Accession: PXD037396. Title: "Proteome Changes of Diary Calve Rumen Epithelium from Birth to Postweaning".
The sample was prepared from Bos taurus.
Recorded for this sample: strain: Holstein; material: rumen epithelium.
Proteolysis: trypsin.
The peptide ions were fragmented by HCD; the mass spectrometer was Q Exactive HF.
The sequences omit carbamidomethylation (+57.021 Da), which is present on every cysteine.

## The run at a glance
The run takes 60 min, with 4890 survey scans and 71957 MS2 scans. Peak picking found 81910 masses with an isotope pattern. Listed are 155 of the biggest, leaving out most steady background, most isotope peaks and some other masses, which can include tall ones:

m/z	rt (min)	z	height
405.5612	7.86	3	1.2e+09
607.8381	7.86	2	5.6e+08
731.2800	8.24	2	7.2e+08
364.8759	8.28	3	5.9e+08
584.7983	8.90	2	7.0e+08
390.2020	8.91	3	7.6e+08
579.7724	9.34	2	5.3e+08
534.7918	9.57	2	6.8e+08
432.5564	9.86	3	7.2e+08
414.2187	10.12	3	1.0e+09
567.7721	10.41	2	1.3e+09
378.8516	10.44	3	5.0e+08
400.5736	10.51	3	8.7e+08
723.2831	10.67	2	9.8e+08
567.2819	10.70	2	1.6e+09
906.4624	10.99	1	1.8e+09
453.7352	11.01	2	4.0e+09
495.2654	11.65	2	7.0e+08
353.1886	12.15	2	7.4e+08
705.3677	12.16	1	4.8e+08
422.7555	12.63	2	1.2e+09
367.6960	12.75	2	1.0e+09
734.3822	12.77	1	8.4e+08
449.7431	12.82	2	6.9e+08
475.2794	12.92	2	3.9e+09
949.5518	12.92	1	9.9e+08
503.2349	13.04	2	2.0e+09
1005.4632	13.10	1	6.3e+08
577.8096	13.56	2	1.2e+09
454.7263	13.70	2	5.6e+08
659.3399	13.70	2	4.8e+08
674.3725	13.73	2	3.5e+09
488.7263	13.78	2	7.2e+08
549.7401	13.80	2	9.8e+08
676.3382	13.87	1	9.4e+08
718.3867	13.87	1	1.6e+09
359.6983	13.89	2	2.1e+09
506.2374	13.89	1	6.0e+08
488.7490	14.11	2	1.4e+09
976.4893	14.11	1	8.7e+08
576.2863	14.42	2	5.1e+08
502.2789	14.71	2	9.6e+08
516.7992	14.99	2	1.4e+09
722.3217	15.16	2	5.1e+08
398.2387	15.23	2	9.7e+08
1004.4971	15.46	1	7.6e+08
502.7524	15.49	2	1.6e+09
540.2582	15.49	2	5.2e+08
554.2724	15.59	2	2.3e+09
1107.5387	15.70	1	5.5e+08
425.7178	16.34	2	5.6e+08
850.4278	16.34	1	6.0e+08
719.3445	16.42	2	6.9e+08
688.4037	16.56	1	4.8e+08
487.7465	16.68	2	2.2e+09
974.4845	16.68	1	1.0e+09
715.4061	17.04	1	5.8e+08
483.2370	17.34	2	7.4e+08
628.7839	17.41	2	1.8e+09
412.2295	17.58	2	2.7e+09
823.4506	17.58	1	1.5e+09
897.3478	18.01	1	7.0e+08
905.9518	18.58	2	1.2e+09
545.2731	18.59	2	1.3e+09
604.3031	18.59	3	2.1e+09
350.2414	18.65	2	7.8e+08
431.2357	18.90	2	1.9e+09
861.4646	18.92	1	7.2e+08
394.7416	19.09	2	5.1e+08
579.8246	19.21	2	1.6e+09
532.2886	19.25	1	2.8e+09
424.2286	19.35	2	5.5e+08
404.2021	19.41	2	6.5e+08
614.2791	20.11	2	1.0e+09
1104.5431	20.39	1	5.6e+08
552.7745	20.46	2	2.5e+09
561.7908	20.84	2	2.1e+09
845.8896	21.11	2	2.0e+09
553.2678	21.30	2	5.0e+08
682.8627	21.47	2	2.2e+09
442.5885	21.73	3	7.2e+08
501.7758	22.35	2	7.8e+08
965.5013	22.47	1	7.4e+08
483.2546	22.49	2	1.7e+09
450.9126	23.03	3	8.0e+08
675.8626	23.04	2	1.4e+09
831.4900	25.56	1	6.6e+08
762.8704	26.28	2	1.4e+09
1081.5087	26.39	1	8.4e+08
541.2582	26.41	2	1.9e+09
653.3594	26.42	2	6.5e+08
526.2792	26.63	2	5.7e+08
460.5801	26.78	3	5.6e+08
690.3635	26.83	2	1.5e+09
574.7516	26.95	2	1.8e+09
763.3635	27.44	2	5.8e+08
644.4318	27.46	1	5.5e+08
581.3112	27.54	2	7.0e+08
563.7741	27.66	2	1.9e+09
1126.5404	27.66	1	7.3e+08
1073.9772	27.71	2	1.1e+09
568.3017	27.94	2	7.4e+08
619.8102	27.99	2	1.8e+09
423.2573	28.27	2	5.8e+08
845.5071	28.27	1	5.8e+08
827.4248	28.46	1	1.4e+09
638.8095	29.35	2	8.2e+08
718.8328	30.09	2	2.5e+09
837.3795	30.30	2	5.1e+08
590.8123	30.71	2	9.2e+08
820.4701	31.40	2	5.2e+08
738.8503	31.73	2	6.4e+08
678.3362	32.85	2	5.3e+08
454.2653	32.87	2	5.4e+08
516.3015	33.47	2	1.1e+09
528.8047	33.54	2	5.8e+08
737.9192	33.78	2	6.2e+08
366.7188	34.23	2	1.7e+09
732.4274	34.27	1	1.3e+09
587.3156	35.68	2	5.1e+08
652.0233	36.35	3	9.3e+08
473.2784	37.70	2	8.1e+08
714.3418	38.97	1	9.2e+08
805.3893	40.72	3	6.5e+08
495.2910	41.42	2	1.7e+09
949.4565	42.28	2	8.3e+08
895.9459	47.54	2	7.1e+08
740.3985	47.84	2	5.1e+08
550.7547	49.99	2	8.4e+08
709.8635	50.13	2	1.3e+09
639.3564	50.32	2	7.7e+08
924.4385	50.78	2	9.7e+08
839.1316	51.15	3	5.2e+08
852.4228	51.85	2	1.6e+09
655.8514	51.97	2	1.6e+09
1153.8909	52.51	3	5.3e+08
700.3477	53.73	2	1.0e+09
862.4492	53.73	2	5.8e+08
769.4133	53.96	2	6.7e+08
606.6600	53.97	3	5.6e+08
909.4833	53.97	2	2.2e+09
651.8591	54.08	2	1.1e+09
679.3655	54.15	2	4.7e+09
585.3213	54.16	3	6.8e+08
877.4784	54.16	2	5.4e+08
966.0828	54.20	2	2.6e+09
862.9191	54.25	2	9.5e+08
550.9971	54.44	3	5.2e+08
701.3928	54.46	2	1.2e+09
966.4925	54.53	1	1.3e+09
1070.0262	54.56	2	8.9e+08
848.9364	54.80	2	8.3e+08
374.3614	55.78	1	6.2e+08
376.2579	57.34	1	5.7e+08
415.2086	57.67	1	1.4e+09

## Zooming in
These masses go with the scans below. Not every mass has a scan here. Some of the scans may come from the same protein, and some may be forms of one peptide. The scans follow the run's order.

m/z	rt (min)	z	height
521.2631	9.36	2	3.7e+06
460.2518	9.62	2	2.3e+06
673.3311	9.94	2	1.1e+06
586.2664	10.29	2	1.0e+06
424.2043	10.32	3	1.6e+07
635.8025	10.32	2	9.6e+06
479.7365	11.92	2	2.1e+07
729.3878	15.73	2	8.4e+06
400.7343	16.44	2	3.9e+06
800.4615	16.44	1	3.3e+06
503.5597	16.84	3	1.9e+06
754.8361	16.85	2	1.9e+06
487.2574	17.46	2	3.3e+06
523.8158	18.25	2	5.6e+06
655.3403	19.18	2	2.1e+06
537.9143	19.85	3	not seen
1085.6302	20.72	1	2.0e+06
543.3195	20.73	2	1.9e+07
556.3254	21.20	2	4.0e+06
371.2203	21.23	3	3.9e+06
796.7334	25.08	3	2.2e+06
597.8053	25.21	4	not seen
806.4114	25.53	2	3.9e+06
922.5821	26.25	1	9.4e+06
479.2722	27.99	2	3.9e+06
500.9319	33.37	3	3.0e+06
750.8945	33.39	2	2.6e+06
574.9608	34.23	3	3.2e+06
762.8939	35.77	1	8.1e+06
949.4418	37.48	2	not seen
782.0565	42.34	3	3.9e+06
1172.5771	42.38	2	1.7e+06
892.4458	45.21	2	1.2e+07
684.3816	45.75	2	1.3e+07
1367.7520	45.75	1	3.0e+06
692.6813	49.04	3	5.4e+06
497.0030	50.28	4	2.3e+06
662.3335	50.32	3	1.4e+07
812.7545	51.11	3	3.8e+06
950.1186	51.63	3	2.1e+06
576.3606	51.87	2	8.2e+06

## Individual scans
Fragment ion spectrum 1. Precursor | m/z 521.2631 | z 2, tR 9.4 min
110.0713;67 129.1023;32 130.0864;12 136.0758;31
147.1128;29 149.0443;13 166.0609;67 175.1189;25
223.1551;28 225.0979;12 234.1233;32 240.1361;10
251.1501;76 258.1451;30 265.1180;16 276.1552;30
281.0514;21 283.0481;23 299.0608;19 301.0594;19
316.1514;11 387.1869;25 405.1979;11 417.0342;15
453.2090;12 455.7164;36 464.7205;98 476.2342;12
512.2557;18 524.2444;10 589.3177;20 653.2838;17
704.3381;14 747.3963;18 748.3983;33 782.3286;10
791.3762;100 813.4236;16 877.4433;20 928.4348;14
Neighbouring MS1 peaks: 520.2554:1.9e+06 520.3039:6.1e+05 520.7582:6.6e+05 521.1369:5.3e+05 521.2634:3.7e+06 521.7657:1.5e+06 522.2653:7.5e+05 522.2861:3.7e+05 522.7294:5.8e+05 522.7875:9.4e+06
Proposed sequence: IHSDLAEEK
Est. probability: 99%
Also possible: nothing close
Interpreted peaks: imm H 110.0713, y1-18 129.1023, y1-17 130.0864, y1 147.1128, a2 223.1551, int(HS) 225.0979, b2 251.1501, y2-18 258.1451, y2 276.1552, int(SDL) 316.1514, y3-18 387.1869, y3 405.1979, b4 453.2090, y8-18(2+) 455.7164, y8(2+) 464.7205, y4 476.2342, prec-18(2+) 512.2557, y5 589.3177, y6 704.3381, y7 791.3762, y8 928.4348

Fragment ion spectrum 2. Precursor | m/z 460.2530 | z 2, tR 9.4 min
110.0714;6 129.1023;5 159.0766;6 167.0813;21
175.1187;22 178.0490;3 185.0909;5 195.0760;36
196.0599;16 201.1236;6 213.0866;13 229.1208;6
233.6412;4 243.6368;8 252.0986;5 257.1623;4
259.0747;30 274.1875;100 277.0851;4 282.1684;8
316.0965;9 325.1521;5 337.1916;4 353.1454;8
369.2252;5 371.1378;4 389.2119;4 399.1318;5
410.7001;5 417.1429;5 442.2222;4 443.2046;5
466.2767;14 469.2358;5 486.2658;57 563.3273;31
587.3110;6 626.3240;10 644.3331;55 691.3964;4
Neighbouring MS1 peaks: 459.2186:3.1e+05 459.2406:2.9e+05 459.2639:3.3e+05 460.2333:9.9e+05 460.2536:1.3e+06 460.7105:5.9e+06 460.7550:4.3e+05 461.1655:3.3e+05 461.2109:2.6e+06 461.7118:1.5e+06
Proposed sequence: VEQPPPPR
Est. probability: 99%
Also possible: nothing close
Interpreted peaks: y1 175.1187, a2 201.1236, b2 229.1208, y4(2+) 233.6412, y5(2+) 282.1684, y3 369.2252, y4 466.2767, y5 563.3273, y6 691.3964

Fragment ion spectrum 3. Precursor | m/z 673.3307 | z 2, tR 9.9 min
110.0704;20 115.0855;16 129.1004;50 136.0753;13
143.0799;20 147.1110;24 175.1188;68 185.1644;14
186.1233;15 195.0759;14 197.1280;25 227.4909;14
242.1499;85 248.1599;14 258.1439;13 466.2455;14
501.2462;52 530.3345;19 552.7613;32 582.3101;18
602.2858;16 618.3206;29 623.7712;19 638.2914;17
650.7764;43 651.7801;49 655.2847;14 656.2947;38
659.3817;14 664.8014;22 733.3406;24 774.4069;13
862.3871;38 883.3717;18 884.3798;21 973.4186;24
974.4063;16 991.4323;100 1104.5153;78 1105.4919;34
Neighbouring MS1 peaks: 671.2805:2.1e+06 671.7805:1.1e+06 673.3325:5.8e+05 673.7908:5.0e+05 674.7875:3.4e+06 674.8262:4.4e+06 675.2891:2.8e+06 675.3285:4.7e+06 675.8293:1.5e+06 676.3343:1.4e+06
Proposed sequence: AAVIEEN(+0.98)GREEK
Est. probability: 98%
Also possible: nothing close
Interpreted peaks: a2 115.0855, y1-18 129.1004, b2 143.0799, y1 147.1110, b3 242.1499, y2-18 258.1439, y9(2+) 552.7613, y10(2+) 602.2858, y5 618.3206, y6 733.3406, y7 862.3871, y8-18 973.4186, y8-17 974.4063, y8 991.4323, y9 1104.5153

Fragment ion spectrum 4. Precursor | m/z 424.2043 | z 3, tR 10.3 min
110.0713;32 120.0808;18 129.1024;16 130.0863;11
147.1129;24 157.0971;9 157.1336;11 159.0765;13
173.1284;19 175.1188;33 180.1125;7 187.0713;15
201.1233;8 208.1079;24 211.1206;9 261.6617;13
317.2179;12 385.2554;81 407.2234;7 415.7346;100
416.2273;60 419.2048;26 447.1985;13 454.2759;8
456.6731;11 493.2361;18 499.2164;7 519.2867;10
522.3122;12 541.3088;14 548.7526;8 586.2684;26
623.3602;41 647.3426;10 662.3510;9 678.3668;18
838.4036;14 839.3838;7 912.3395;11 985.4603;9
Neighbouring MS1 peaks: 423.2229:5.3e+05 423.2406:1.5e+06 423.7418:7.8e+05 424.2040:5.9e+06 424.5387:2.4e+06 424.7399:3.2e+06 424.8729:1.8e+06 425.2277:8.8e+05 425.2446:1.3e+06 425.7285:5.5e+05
Proposed sequence: VGEFCHSHGIK
Est. probability: 99%
Also possible: nothing close
Interpreted peaks: imm H 110.0713, imm F 120.0808, a2 129.1024, y1-17 130.0863, y1 147.1129, b2 157.0971, y3 317.2179, y4 454.2759, y8(2+) 493.2361, y5 541.3088, y9-18(2+) 548.7526, y10(2+) 586.2684, y6 678.3668, y7 838.4036, y8 985.4603

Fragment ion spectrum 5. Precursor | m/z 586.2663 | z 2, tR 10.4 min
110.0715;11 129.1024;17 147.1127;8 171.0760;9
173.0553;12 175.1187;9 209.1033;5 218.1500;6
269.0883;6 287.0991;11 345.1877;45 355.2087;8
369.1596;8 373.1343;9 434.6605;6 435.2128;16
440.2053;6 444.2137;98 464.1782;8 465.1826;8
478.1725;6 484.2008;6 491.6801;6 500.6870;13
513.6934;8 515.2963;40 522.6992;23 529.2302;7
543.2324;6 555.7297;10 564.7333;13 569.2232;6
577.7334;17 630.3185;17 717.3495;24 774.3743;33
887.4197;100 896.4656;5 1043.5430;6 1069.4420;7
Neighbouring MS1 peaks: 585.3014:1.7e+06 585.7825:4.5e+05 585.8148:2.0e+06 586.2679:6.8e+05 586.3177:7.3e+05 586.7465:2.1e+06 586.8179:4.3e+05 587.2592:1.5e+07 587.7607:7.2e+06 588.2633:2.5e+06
Proposed sequence: GEFCHSHGIK
Est. probability: 40%
Also possible: nothing close
Interpreted peaks: imm H 110.0715, y1-18 129.1024, y1 147.1127

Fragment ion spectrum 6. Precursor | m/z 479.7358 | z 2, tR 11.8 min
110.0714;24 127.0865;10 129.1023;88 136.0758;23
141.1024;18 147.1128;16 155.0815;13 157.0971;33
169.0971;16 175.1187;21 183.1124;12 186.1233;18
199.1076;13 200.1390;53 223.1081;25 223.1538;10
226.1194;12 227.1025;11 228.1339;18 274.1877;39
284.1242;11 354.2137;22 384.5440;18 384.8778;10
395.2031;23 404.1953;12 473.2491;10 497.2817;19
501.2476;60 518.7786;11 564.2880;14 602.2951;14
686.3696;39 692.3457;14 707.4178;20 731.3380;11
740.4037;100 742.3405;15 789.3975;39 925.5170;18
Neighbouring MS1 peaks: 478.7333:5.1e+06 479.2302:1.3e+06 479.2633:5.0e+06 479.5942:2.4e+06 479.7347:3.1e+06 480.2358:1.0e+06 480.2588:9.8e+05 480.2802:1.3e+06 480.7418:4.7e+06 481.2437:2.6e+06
Proposed sequence: NLETPPCK
Est. probability: 99%
Also possible: nothing close
Interpreted peaks: y1-18 129.1023, y1 147.1128, a2 200.1390, b2 228.1339, y3 404.1953, y4 501.2476, y5 602.2951, y6 731.3380

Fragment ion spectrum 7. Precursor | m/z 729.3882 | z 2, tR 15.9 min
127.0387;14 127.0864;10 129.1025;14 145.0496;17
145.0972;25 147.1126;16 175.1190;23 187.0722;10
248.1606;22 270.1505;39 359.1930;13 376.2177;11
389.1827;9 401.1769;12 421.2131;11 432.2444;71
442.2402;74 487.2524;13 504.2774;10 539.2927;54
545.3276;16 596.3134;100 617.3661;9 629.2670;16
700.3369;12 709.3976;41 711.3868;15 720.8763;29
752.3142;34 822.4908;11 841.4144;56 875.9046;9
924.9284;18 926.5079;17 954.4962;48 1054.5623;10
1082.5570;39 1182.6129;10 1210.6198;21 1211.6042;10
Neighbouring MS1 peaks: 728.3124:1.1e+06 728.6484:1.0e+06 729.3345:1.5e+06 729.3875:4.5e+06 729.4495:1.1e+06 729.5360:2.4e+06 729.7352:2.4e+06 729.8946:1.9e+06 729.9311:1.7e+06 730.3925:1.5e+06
Proposed sequence: REDNNVLLQQTK
Est. probability: 99%
Also possible: nothing close
Interpreted peaks: y1-18 129.1025, y1 147.1126, y2 248.1606, y3-17 359.1930, y3 376.2177, b3 401.1769, b7(2+) 421.2131, y4-17 487.2524, y4 504.2774, y5 617.3661, b5 629.2670, prec-17(2+) 720.8763, b7 841.4144, a8 926.5079, b8 954.4962, a9 1054.5623, b9 1082.5570, b10 1210.6198

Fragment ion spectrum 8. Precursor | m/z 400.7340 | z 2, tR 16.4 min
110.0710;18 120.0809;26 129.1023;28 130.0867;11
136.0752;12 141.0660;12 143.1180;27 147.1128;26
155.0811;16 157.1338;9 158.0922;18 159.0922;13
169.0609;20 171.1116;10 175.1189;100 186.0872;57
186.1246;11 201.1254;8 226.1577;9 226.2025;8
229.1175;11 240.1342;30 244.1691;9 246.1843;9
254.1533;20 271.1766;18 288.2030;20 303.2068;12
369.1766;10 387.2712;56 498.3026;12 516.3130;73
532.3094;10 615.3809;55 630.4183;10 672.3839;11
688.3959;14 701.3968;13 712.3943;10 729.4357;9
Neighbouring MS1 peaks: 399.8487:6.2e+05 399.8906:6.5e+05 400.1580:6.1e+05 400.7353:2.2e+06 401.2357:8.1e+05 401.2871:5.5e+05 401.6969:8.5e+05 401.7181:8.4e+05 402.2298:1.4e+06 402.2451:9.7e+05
Proposed sequence: ANVEVLR
Est. probability: 99%
Also possible: nothing close
Interpreted peaks: a2 158.0922, b2-17 169.0609, y1 175.1189, b2 186.0872, int(VE-28) 201.1254, int(VE) 229.1175, y2-17 271.1766, y2 288.2030, y3 387.2712, y4-18 498.3026, y4 516.3130, y5 615.3809, y6-17 712.3943

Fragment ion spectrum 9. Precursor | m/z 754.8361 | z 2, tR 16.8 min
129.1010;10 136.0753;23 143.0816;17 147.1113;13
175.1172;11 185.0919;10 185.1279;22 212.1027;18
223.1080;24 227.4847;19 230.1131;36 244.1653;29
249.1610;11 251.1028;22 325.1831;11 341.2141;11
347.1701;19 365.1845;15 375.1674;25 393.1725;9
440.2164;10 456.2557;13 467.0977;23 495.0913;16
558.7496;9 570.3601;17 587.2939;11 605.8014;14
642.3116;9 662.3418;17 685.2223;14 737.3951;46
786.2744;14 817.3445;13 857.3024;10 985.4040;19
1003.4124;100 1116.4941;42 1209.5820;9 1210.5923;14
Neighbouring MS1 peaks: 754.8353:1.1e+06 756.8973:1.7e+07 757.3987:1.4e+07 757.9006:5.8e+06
Proposed sequence: AASYIGEDDMHTAK
Est. probability: 99%
Also possible: nothing close
Interpreted peaks: y1-18 129.1010, imm Y 136.0753, b2 143.0816, y1 147.1113, b3-18 212.1027, int(SY-28) 223.1080, b3 230.1131, int(SY) 251.1028, b4-18 375.1674, b4 393.1725, y4 456.2557, y10(2+) 558.7496, y5 587.2939, y7 817.3445, y9-18 985.4040, y9 1003.4124, y10 1116.4941

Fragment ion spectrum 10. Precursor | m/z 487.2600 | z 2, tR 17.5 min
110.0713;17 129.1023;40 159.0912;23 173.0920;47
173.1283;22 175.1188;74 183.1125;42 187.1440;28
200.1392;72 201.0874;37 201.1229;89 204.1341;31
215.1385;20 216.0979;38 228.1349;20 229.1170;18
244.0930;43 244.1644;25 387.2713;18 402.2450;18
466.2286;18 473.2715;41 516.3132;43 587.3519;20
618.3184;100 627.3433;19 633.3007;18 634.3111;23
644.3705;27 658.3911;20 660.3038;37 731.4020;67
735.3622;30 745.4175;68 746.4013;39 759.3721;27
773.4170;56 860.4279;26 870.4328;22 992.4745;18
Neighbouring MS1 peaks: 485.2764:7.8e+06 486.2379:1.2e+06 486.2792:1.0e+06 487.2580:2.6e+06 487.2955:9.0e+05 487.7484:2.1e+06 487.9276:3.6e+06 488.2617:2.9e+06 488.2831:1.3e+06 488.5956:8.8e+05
Proposed sequence: LTVGHFDGK
Est. probability: 90%
Also possible: nothing close
Interpreted peaks: imm H 110.0713, y1-18 129.1023, a2 187.1440, y2 204.1341, b2 215.1385, y4 466.2286, y6 660.3038, y7 759.3721, y8 860.4279

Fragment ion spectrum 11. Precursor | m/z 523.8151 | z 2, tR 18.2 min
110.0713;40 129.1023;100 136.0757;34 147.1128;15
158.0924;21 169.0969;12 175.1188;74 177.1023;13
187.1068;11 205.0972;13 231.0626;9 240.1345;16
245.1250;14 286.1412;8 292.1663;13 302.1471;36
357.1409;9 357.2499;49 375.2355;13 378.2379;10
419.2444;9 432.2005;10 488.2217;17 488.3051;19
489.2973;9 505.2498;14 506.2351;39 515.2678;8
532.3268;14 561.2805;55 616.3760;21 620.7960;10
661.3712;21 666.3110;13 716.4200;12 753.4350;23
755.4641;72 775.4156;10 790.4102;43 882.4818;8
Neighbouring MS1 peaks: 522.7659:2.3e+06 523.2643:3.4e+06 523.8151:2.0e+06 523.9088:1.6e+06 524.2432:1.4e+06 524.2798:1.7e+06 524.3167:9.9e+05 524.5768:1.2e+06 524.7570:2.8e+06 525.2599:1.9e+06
Proposed sequence: YKPTSIPIK
Est. probability: 90%
Also possible: nothing close
Interpreted peaks: y1-18 129.1023, imm Y 136.0757, y1 147.1128, int(PTS) 286.1412, b2 292.1663, y3 357.2499, y7(2+) 378.2379, y7 755.4641
Probable co-eluting peptide: EKEELMLR/2 at m/z 524.28, with y1 175.1188, y3 419.2444, y4 532.3268, y5 661.3712, y6 790.4102

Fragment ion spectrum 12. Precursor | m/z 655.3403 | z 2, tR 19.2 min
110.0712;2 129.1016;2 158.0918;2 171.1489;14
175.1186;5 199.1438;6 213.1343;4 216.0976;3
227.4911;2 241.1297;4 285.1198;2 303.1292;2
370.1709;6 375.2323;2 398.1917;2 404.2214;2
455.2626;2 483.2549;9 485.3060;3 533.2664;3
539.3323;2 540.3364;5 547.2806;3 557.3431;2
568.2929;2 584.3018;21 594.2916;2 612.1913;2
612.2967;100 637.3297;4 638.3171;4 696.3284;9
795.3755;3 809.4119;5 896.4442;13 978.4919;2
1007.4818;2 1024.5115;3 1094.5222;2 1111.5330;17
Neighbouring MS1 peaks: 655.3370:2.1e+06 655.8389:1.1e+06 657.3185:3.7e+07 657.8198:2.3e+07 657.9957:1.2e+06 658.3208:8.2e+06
Proposed sequence: VVSQSLYEQTR
Est. probability: 99%
Also possible: nothing close
Interpreted peaks: y1-17 158.0918, a2 171.1489, y1 175.1186, b2 199.1438, int(SQS-18) 285.1198, int(SQS) 303.1292, y3 404.2214, b5-18 483.2549, y4 533.2664, y5 696.3284, y6 809.4119, y7 896.4442, y8-17 1007.4818, y8 1024.5115, y9 1111.5330

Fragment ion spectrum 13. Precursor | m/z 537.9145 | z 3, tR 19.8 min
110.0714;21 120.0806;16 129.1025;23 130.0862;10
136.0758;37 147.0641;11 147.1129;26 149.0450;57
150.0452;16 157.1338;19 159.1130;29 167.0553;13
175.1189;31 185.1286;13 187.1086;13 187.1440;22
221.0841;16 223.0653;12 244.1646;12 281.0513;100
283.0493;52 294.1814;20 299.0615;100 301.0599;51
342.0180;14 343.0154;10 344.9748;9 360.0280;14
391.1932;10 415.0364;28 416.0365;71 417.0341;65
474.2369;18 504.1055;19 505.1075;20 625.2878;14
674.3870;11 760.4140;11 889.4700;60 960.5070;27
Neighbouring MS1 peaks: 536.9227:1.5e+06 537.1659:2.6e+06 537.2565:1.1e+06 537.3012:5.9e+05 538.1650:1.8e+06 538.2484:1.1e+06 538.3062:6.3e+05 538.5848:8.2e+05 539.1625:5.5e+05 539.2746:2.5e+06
Proposed sequence: SSTIQFHTSESMEK
Est. probability: 60%
Also possible: nothing close
Interpreted peaks: imm H 110.0714, imm F 120.0806, y1-18 129.1025, y1-17 130.0862, y1 147.1129

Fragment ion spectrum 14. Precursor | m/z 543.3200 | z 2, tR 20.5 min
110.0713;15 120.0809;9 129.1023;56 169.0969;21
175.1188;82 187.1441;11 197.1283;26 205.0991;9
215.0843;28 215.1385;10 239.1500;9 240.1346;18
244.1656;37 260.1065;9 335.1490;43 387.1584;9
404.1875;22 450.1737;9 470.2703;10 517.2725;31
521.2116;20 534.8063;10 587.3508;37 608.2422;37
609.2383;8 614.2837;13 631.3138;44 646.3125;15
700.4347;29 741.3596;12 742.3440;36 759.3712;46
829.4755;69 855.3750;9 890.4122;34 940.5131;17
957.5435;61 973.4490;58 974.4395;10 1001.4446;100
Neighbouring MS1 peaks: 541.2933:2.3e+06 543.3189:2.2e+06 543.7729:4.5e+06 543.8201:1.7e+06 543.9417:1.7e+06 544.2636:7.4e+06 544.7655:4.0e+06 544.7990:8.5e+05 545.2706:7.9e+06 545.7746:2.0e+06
Proposed sequence: KQEIGILER
Est. probability: 99%
Also possible: nothing close
Interpreted peaks: y1 175.1188, b2-18 239.1500, b2-17 240.1346, y8-18(2+) 470.2703, prec-17(2+) 534.8063, y5 587.3508, y6 700.4347, y7 829.4755, y8-17 940.5131, y8 957.5435

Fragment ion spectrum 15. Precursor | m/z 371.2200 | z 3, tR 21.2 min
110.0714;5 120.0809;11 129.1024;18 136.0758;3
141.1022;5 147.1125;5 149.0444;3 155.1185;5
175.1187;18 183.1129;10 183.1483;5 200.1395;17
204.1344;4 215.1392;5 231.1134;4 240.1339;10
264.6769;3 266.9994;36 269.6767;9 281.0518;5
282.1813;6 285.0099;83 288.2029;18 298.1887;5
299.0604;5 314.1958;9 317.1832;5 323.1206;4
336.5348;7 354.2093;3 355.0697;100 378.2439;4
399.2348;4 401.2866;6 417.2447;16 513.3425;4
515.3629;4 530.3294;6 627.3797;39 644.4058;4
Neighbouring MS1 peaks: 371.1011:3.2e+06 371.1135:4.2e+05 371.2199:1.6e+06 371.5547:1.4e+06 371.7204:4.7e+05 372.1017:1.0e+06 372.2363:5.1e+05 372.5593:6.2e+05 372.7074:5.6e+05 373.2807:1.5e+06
Proposed sequence: NLEKPIELR
Est. probability: 99%
Also possible: nothing close
Interpreted peaks: y1 175.1187, a2 200.1395, y2 288.2029, y5(2+) 314.1958, y6(2+) 378.2439, y3-18 399.2348, y3 417.2447, y4 530.3294, y5 627.3797

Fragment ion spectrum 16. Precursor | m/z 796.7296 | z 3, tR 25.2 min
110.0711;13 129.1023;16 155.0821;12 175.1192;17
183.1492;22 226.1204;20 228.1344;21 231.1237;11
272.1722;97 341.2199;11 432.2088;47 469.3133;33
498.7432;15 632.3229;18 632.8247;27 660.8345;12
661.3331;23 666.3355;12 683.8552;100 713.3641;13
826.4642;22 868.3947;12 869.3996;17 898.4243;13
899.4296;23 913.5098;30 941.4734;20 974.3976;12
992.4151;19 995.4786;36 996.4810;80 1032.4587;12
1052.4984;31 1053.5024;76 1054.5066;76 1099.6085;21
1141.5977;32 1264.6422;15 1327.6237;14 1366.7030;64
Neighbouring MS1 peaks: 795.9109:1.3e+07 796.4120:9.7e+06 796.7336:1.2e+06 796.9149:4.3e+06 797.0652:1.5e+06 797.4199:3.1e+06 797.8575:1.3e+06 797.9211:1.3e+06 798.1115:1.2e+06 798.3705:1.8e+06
Proposed sequence: METTHSFGTPSISVSTQQPPKK
Est. probability: 60%
Also possible: nothing close
Interpreted peaks: imm H 110.0711, y1-18 129.1023, y4 469.3133, y8 913.5098, b9-18 974.3976, b9 992.4151, y10 1099.6085

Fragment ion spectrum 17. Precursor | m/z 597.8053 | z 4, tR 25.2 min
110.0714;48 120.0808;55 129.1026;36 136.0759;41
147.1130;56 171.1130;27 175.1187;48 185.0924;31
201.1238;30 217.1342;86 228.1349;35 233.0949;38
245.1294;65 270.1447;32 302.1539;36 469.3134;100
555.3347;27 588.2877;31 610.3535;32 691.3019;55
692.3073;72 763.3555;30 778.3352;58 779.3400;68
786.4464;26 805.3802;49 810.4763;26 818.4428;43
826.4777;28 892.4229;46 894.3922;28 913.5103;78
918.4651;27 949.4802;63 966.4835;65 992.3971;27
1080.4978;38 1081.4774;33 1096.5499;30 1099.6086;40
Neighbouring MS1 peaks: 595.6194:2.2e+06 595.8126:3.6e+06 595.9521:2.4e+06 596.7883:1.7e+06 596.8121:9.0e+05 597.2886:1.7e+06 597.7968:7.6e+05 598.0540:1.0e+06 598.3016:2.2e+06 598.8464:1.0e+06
Proposed sequence: METTHSFGTPSISVSTQQPPKK
Est. probability: 90%
Also possible: nothing close
Interpreted peaks: imm H 110.0714, imm F 120.0808, y1-18 129.1026, y1 147.1130, a2 233.0949, y4 469.3134, y7 826.4777, y8 913.5103, y10 1099.6086

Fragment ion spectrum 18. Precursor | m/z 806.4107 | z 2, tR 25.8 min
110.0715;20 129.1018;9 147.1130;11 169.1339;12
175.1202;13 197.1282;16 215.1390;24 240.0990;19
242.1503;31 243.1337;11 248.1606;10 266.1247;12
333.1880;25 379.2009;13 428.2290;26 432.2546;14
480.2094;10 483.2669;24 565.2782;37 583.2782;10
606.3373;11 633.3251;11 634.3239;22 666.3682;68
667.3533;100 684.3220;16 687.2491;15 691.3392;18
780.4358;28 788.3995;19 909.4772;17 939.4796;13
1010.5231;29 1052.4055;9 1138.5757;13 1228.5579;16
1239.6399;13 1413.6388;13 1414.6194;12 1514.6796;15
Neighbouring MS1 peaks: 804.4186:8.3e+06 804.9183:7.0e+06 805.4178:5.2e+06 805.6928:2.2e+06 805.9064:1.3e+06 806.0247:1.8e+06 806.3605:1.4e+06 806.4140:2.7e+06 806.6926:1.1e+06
Proposed sequence: EIETQTELPSPGPGR isolated at M+1
Est. probability: 99%
Also possible: nothing close
Interpreted peaks: y1 175.1202, a2 215.1390, b2 243.1337, y5 483.2669, b5-18 583.2782, y7 667.3533, b6-18 684.3220, y8 780.4358, y9 909.4772, y10 1010.5231, y11 1138.5757, y12 1239.6399

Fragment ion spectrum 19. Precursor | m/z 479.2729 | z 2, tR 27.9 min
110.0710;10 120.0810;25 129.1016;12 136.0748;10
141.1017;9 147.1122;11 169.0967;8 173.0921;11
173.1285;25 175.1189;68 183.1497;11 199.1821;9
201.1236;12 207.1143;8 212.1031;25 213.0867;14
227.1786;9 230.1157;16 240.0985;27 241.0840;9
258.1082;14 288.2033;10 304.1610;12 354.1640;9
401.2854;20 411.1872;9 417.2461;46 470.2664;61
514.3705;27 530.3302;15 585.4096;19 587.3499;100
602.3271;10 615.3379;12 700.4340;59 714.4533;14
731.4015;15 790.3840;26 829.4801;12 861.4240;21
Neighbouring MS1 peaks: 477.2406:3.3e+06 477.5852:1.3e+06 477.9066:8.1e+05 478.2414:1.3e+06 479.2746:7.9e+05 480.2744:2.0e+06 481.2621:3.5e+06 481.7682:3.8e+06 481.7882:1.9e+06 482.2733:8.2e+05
Relative to scan 14, this peptide measures about 128.09 Da lighter. Recurring here: that scan's y1, y5, y6 and y7.
Proposed sequence: QEIGILER
Est. probability: 99%
Also possible: nothing close
Interpreted peaks: y1 175.1189, a2 230.1157, b2-18 240.0985, b2-17 241.0840, b2 258.1082, y2 304.1610, b3-17 354.1640, b4-17 411.1872, y3 417.2461, prec-18(2+) 470.2664, y4 530.3302, y5 587.3499, y6 700.4340, y7 829.4801

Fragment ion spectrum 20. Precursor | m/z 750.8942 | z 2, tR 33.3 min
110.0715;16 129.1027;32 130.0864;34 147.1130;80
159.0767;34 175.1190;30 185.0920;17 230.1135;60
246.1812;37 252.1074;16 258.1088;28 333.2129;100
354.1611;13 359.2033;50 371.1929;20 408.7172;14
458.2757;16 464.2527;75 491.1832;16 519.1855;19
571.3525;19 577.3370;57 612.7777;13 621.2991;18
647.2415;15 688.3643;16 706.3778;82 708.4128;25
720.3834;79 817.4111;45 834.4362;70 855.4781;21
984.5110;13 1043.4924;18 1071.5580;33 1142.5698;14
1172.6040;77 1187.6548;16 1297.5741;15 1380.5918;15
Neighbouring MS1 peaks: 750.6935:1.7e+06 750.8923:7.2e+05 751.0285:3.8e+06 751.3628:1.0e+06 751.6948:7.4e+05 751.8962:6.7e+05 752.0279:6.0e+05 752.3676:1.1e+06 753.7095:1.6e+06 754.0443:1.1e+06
Proposed sequence: SAAVTSEFHLVPSR
Est. probability: 99%
Also possible: nothing close
Interpreted peaks: imm H 110.0715, b2 159.0767, y1 175.1190, b3 230.1135, y3 359.2033, y4 458.2757, y5 571.3525, y6 708.4128, y7 855.4781, y8 984.5110, y9 1071.5580, b11 1142.5698, y10 1172.6040

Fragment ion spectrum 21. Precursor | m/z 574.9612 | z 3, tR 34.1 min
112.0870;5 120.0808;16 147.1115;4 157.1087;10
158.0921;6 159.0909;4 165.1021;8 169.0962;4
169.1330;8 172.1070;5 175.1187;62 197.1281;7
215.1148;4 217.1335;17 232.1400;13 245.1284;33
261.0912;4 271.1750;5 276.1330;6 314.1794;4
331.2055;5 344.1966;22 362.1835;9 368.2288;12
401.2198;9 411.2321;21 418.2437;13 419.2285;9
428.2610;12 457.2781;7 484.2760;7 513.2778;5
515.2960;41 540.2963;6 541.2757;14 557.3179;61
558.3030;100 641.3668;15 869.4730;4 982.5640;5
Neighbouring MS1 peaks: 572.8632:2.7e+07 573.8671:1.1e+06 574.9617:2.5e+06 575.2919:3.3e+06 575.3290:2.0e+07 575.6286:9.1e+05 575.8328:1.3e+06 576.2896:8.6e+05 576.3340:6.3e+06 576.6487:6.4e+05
Proposed sequence: FQVFDEDTGKVPNVK
Est. probability: 60%
Also possible: nothing close
Interpreted peaks: imm F 120.0808, y1 147.1115, b2 276.1330, y4 457.2781

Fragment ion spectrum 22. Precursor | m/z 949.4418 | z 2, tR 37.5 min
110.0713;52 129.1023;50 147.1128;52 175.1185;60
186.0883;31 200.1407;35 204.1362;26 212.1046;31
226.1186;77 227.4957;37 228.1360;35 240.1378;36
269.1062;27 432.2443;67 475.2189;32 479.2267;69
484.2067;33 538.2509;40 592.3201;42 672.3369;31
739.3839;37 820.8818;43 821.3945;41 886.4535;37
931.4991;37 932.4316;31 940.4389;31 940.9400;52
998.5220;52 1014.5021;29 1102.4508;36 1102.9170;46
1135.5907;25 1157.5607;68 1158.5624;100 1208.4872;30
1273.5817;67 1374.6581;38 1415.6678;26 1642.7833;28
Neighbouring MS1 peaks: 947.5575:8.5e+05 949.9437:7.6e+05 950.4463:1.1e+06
Proposed sequence: EKPQEEPTTWTGYFGK
Est. probability: 90%
Also possible: nothing close
Interpreted peaks: y1-18 129.1023, y1 147.1128, y2 204.1362, b2-18 240.1378, int(PQEE) 484.2067, y6 672.3369, y14(2+) 820.8818, prec-18(2+) 940.4389, prec-17(2+) 940.9400, y10 1157.5607, y12 1415.6678

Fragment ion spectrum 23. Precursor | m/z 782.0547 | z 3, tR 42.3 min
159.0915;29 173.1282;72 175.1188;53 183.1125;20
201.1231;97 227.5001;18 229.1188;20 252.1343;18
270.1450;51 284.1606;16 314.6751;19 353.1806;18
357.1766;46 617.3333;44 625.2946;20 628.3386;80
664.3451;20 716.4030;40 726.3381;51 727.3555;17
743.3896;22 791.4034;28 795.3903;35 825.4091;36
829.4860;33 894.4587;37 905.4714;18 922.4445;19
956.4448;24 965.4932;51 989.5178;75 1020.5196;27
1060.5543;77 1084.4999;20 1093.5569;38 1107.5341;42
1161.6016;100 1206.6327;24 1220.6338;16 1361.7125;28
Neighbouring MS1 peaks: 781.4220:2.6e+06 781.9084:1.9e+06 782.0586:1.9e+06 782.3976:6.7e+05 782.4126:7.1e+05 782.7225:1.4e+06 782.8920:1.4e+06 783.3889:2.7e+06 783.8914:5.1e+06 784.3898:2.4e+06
Proposed sequence: SLVSGGATQVTGTTGAMVTSDTFR
Est. probability: 90%
Also possible: nothing close
Interpreted peaks: a2 173.1282, y1 175.1188, b2-18 183.1125, b2 201.1231, y5 625.2946, y6 726.3381, y7 825.4091, y18(2+) 922.4445, y8 956.4448, y10 1084.4999
Probable co-eluting peptide: VTSLTACLVNQSLR/2 at m/z 781.42, with y5 617.3333, y6 716.4030, y7 829.4860, y8 989.5178, y9 1060.5543, y10 1161.6016, y12 1361.7125

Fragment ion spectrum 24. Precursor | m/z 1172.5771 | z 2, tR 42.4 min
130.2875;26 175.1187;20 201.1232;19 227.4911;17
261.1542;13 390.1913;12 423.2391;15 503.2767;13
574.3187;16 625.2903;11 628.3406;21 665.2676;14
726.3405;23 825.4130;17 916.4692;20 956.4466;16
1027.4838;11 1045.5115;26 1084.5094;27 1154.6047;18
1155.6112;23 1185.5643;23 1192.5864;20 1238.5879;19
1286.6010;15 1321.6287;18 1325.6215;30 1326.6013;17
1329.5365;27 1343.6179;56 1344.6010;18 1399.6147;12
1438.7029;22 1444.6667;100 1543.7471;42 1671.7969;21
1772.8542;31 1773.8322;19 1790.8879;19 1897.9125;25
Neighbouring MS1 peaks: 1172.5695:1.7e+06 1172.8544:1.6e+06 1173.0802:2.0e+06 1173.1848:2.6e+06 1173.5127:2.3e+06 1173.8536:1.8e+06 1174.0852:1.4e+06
The same neutral mass as scan 23, at another charge and at about the same time. Shared peaks include that scan's b2, y1, y5, y6, y7, y8 and y10.
Proposed sequence: SLVSGGATQVTGTTGAMVTSDTFR
Est. probability: 99%
Also possible: nothing close
Interpreted peaks: y1 175.1187, b2 201.1232, y3 423.2391, y5 625.2903, y6 726.3405, y7 825.4130, y8 956.4466, y9 1027.4838, y10 1084.5094, y11 1185.5643, y12 1286.6010, y13-18 1325.6215, y13-17 1326.6013, y13 1343.6179, y14 1444.6667, y15 1543.7471, y16 1671.7969, y17 1772.8542

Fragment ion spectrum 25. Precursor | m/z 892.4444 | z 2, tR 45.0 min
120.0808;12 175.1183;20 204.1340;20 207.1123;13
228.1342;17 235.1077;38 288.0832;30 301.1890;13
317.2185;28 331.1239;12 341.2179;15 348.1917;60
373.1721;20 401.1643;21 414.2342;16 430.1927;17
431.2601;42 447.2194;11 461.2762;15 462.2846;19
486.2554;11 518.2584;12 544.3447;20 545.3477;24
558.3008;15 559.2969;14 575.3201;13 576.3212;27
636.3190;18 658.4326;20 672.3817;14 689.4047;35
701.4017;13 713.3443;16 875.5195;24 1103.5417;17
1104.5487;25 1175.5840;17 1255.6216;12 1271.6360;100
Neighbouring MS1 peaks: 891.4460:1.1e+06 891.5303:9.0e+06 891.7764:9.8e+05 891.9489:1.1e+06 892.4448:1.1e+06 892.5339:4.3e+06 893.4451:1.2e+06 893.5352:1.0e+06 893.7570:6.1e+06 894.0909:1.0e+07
Proposed sequence: DSQVVVDVLDPEDAPGK isolated at M+1
Est. probability: 55%
Also possible: nothing close
Interpreted peaks: y2 204.1340, y3 301.1890, b3 331.1239, b4 430.1927, y7 713.3443

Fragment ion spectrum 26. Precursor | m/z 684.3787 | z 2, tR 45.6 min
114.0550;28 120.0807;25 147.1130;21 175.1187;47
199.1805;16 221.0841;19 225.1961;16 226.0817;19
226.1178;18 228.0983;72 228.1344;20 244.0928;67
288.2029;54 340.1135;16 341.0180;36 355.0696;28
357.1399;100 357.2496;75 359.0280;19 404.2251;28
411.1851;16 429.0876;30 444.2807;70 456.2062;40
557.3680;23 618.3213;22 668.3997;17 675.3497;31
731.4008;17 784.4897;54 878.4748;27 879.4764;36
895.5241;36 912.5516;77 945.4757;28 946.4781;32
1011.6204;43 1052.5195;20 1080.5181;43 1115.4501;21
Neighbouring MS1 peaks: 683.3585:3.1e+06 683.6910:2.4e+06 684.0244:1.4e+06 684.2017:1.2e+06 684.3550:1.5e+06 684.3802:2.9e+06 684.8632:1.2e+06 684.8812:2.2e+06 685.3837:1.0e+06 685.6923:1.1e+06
Proposed sequence: (+42.01)-ANEVQVQLSPLK
Est. probability: 99%
Also possible: nothing close
Interpreted peaks: b1 114.0550, y1 147.1130, int(NE-18) 226.0817, b2 228.0983, int(VQ) 228.1344, int(NE) 244.0928, b3-17 340.1135, b3 357.1399, y3 357.2496, y4 444.2807, b4 456.2062, y5 557.3680, y6-17 668.3997, y7 784.4897, y8-17 895.5241, y8 912.5516, y9 1011.6204

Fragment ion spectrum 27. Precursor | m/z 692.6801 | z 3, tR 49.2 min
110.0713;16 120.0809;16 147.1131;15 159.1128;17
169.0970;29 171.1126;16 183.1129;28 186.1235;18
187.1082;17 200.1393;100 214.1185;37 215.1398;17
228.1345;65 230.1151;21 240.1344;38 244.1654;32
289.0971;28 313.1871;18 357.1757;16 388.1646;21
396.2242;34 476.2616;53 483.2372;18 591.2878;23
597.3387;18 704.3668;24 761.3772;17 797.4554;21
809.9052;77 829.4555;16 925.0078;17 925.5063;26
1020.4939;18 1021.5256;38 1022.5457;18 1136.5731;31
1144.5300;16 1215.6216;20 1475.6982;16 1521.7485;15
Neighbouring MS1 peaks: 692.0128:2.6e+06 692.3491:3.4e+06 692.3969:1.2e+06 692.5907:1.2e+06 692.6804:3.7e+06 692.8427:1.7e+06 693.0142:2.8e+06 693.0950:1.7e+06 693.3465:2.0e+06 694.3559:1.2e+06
Proposed sequence: NLETPPCKN(+0.98)GFLLDGFPR
Est. probability: 65%
Also possible: nothing close
Interpreted peaks: imm F 120.0809, a2 200.1393, b2 228.1345, b3 357.1757, y4 476.2616, int(PPCK) 483.2372, y5 591.2878, y6 704.3668, y13(2+) 761.3772, y14(2+) 809.9052, y10 1136.5731, y13 1521.7485

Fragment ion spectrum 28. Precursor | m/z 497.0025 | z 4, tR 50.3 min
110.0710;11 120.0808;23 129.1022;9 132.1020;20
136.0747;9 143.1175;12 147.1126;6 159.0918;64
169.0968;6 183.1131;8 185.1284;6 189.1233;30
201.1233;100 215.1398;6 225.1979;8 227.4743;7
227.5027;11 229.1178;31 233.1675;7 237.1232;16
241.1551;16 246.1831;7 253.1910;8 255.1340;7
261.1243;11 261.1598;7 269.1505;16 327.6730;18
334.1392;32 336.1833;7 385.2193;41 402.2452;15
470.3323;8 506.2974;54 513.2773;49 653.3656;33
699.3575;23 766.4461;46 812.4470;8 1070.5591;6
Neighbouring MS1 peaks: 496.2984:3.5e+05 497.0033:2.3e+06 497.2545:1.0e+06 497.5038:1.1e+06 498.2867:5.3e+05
Proposed sequence: RLDQWLEQHKEDFAGL
Est. probability: 90%
Also possible: nothing close
Interpreted peaks: imm H 110.0710, imm F 120.0808, y1 132.1020, imm W 159.0918, y2 189.1233, int(DFA) 334.1392, b3 385.2193, b4 513.2773, b5 699.3575, b6 812.4470

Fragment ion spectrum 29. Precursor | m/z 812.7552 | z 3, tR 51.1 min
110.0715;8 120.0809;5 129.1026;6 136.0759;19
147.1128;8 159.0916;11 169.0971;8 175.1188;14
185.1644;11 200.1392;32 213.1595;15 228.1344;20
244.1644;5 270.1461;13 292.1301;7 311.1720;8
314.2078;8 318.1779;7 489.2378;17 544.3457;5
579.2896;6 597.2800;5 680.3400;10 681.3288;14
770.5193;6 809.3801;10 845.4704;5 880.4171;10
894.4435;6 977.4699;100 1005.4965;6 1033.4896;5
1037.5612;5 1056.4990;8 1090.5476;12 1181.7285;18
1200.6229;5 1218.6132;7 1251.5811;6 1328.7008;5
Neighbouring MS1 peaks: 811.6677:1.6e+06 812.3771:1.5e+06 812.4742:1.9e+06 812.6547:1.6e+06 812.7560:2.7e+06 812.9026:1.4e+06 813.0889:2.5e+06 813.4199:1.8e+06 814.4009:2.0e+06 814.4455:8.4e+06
Proposed sequence: VLTPASALQSSYQIPAETSVMSR
Est. probability: 90%
Also possible: nothing close
Interpreted peaks: imm Y 136.0759, int(PA) 169.0971, y1 175.1188, a2 185.1644, b2 213.1595, int(TPA) 270.1461, int(YQ) 292.1301, b3 314.2078, y9(2+) 489.2378, y5 579.2896, y6 680.3400, y7 809.3801, y8 880.4171, y9 977.4699, b11-18 1037.5612, y10 1090.5476, b12-18 1200.6229

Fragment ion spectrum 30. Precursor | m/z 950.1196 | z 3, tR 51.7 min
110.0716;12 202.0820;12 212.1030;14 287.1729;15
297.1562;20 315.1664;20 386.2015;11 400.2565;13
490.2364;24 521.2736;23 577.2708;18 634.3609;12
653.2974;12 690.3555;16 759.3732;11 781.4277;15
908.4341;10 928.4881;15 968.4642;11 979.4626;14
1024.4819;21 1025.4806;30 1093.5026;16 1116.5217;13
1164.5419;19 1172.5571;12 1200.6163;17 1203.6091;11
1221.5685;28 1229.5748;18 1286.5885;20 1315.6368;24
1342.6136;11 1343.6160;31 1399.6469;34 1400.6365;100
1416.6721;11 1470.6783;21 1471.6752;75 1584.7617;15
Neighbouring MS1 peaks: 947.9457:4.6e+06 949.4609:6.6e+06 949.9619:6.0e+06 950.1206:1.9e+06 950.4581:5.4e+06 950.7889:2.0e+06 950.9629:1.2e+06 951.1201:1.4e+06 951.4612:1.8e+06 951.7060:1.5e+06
Proposed sequence: HEGPGVLSMANAGPNTN(+0.98)GSQFFICTIK
Est. probability: 98%
Also possible: nothing close
Interpreted peaks: imm H 110.0716, int(PN) 212.1030, b10(2+) 490.2364, y4 521.2736, b6 577.2708, y5 634.3609, b7 690.3555, b8-18 759.3732, y6 781.4277, b9 908.4341, y7 928.4881, b10 979.4626, b11 1093.5026, b12 1164.5419, y10 1200.6163, b13 1221.5685, y11 1315.6368, b26-18(2+) 1342.6136, y12-17 1399.6469, y12 1416.6721

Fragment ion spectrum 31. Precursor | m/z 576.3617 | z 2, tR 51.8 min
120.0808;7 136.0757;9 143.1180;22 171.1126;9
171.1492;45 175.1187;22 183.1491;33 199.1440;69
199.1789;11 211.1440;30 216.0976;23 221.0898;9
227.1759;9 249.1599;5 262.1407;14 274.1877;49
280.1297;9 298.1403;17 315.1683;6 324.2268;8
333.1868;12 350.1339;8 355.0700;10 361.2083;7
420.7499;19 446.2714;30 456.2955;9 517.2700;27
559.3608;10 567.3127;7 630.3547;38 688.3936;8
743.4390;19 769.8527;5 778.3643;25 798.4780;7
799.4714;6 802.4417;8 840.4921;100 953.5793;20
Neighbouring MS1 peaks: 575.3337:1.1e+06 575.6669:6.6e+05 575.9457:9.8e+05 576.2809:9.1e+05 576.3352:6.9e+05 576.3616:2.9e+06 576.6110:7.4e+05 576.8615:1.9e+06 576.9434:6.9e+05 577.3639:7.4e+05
Proposed sequence: VVLPLLGADVR
Est. probability: 99%
Also possible: nothing close
Interpreted peaks: int(LG-28) 143.1180, int(LG) 171.1126, a2 171.1492, y1 175.1187, int(LP-28) 183.1491, b2 199.1440, int(LL-28) 199.1789, int(LP) 211.1440, int(LL) 227.1759, y2 274.1877, int(LPL) 324.2268, y8(2+) 420.7499, y5 517.2700, int(PLLGAD) 567.3127, y6 630.3547, y7 743.4390, y8 840.4921, y9 953.5793

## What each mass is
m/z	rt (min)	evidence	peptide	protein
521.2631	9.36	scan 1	IHSDLAEEK	DSG2
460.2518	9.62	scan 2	VEQPPPPR	NECTIN4
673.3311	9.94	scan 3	AAVIEEN(+0.98)GREEK	SLK
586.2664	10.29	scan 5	GEFCHSHGIK (only a guess)	UBA1, if the peptide is right
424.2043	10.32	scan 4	VGEFCHSHGIK	UBA1
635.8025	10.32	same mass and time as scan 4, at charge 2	VGEFCHSHGIK	UBA1
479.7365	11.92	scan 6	NLETPPCK	AK2
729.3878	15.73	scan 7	REDNNVLLQQTK	DSG2
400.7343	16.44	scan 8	ANVEVLR	DSG2
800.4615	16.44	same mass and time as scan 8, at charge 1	ANVEVLR	DSG2
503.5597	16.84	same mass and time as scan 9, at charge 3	AASYIGEDDMHTAK	DSG2
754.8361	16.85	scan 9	AASYIGEDDMHTAK	DSG2
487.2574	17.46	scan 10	LTVGHFDGK	NMRAL1
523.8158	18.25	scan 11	YKPTSIPIK	DSG2
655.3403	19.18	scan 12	VVSQSLYEQTR	DSG2
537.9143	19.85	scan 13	SSTIQFHTSESMEK (uncertain)	DSG2, if the peptide is right
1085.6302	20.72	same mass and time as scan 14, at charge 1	KQEIGILER	DAPL1
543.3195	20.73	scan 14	KQEIGILER	DAPL1
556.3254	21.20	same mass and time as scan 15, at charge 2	NLEKPIELR	DSG2
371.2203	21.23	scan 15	NLEKPIELR	DSG2
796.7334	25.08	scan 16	METTHSFGTPSISVSTQQPPKK (uncertain)	LPP, if the peptide is right
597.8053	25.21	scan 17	METTHSFGTPSISVSTQQPPKK	LPP
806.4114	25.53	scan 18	EIETQTELPSPGPGR isolated at M+1	NECTIN4
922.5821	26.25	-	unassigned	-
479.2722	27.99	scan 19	QEIGILER	DAPL1
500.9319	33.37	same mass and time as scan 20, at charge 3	SAAVTSEFHLVPSR	NECTIN4
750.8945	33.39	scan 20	SAAVTSEFHLVPSR	NECTIN4
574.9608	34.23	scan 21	FQVFDEDTGKVPNVK (uncertain)	DSG2, if the peptide is right
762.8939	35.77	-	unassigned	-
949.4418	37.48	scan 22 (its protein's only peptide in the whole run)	EKPQEEPTTWTGYFGK	WIPI2 (rests on one peptide)
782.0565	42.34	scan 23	SLVSGGATQVTGTTGAMVTSDTFR	DSG2
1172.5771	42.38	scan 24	SLVSGGATQVTGTTGAMVTSDTFR	DSG2
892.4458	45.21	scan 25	DSQVVVDVLDPEDAPGK isolated at M+1 (uncertain)	NECTIN4, if the peptide is right
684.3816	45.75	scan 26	(+42.01)-ANEVQVQLSPLK	DAPL1
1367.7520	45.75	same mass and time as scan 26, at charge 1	(+42.01)-ANEVQVQLSPLK	DAPL1
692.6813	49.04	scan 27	NLETPPCKN(+0.98)GFLLDGFPR (uncertain)	AK2, if the peptide is right
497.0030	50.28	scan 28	RLDQWLEQHKEDFAGL	NMRAL1
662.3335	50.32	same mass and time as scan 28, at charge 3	RLDQWLEQHKEDFAGL	NMRAL1
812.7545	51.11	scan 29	VLTPASALQSSYQIPAETSVMSR	DSG2
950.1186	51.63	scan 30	HEGPGVLSMANAGPNTN(+0.98)GSQFFICTIK	PPIF
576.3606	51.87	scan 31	VVLPLLGADVR	DSG2

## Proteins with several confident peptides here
- Scans 1, 7, 8, 9, 11, 12, 15, 23, 24, 29 and 31: 10 peptides of Desmoglein 2 (DSG2, A0AAA9RYG1). These scans cover residues 154-162, 219-227, 367-373, 449-457, 630-641, 816-826, 873-896, 930-943, 1015-1025 and 1201-1223 of its 1269 residues. Scans 13 and 21 may belong here too.
- Scans 2, 18 and 20: 3 peptides of Nectin-4 (NECTIN4, Q5E9Z9). These scans cover residues 98-105, 201-214 and 453-467 of its 510 residues. Scan 25 may belong here too.
- Scans 10 and 28: 2 peptides of NmrA-like family domain-containing protein 1 (NMRAL1, Q0VCN1). These scans cover residues 125-133 and 284-299 of its 299 residues.
- Scans 14, 19 and 26: 3 peptides of Death-associated protein-like 1 (DAPL1, A2VEA7). These scans cover residues 2-13 and 30-38 of its 107 residues.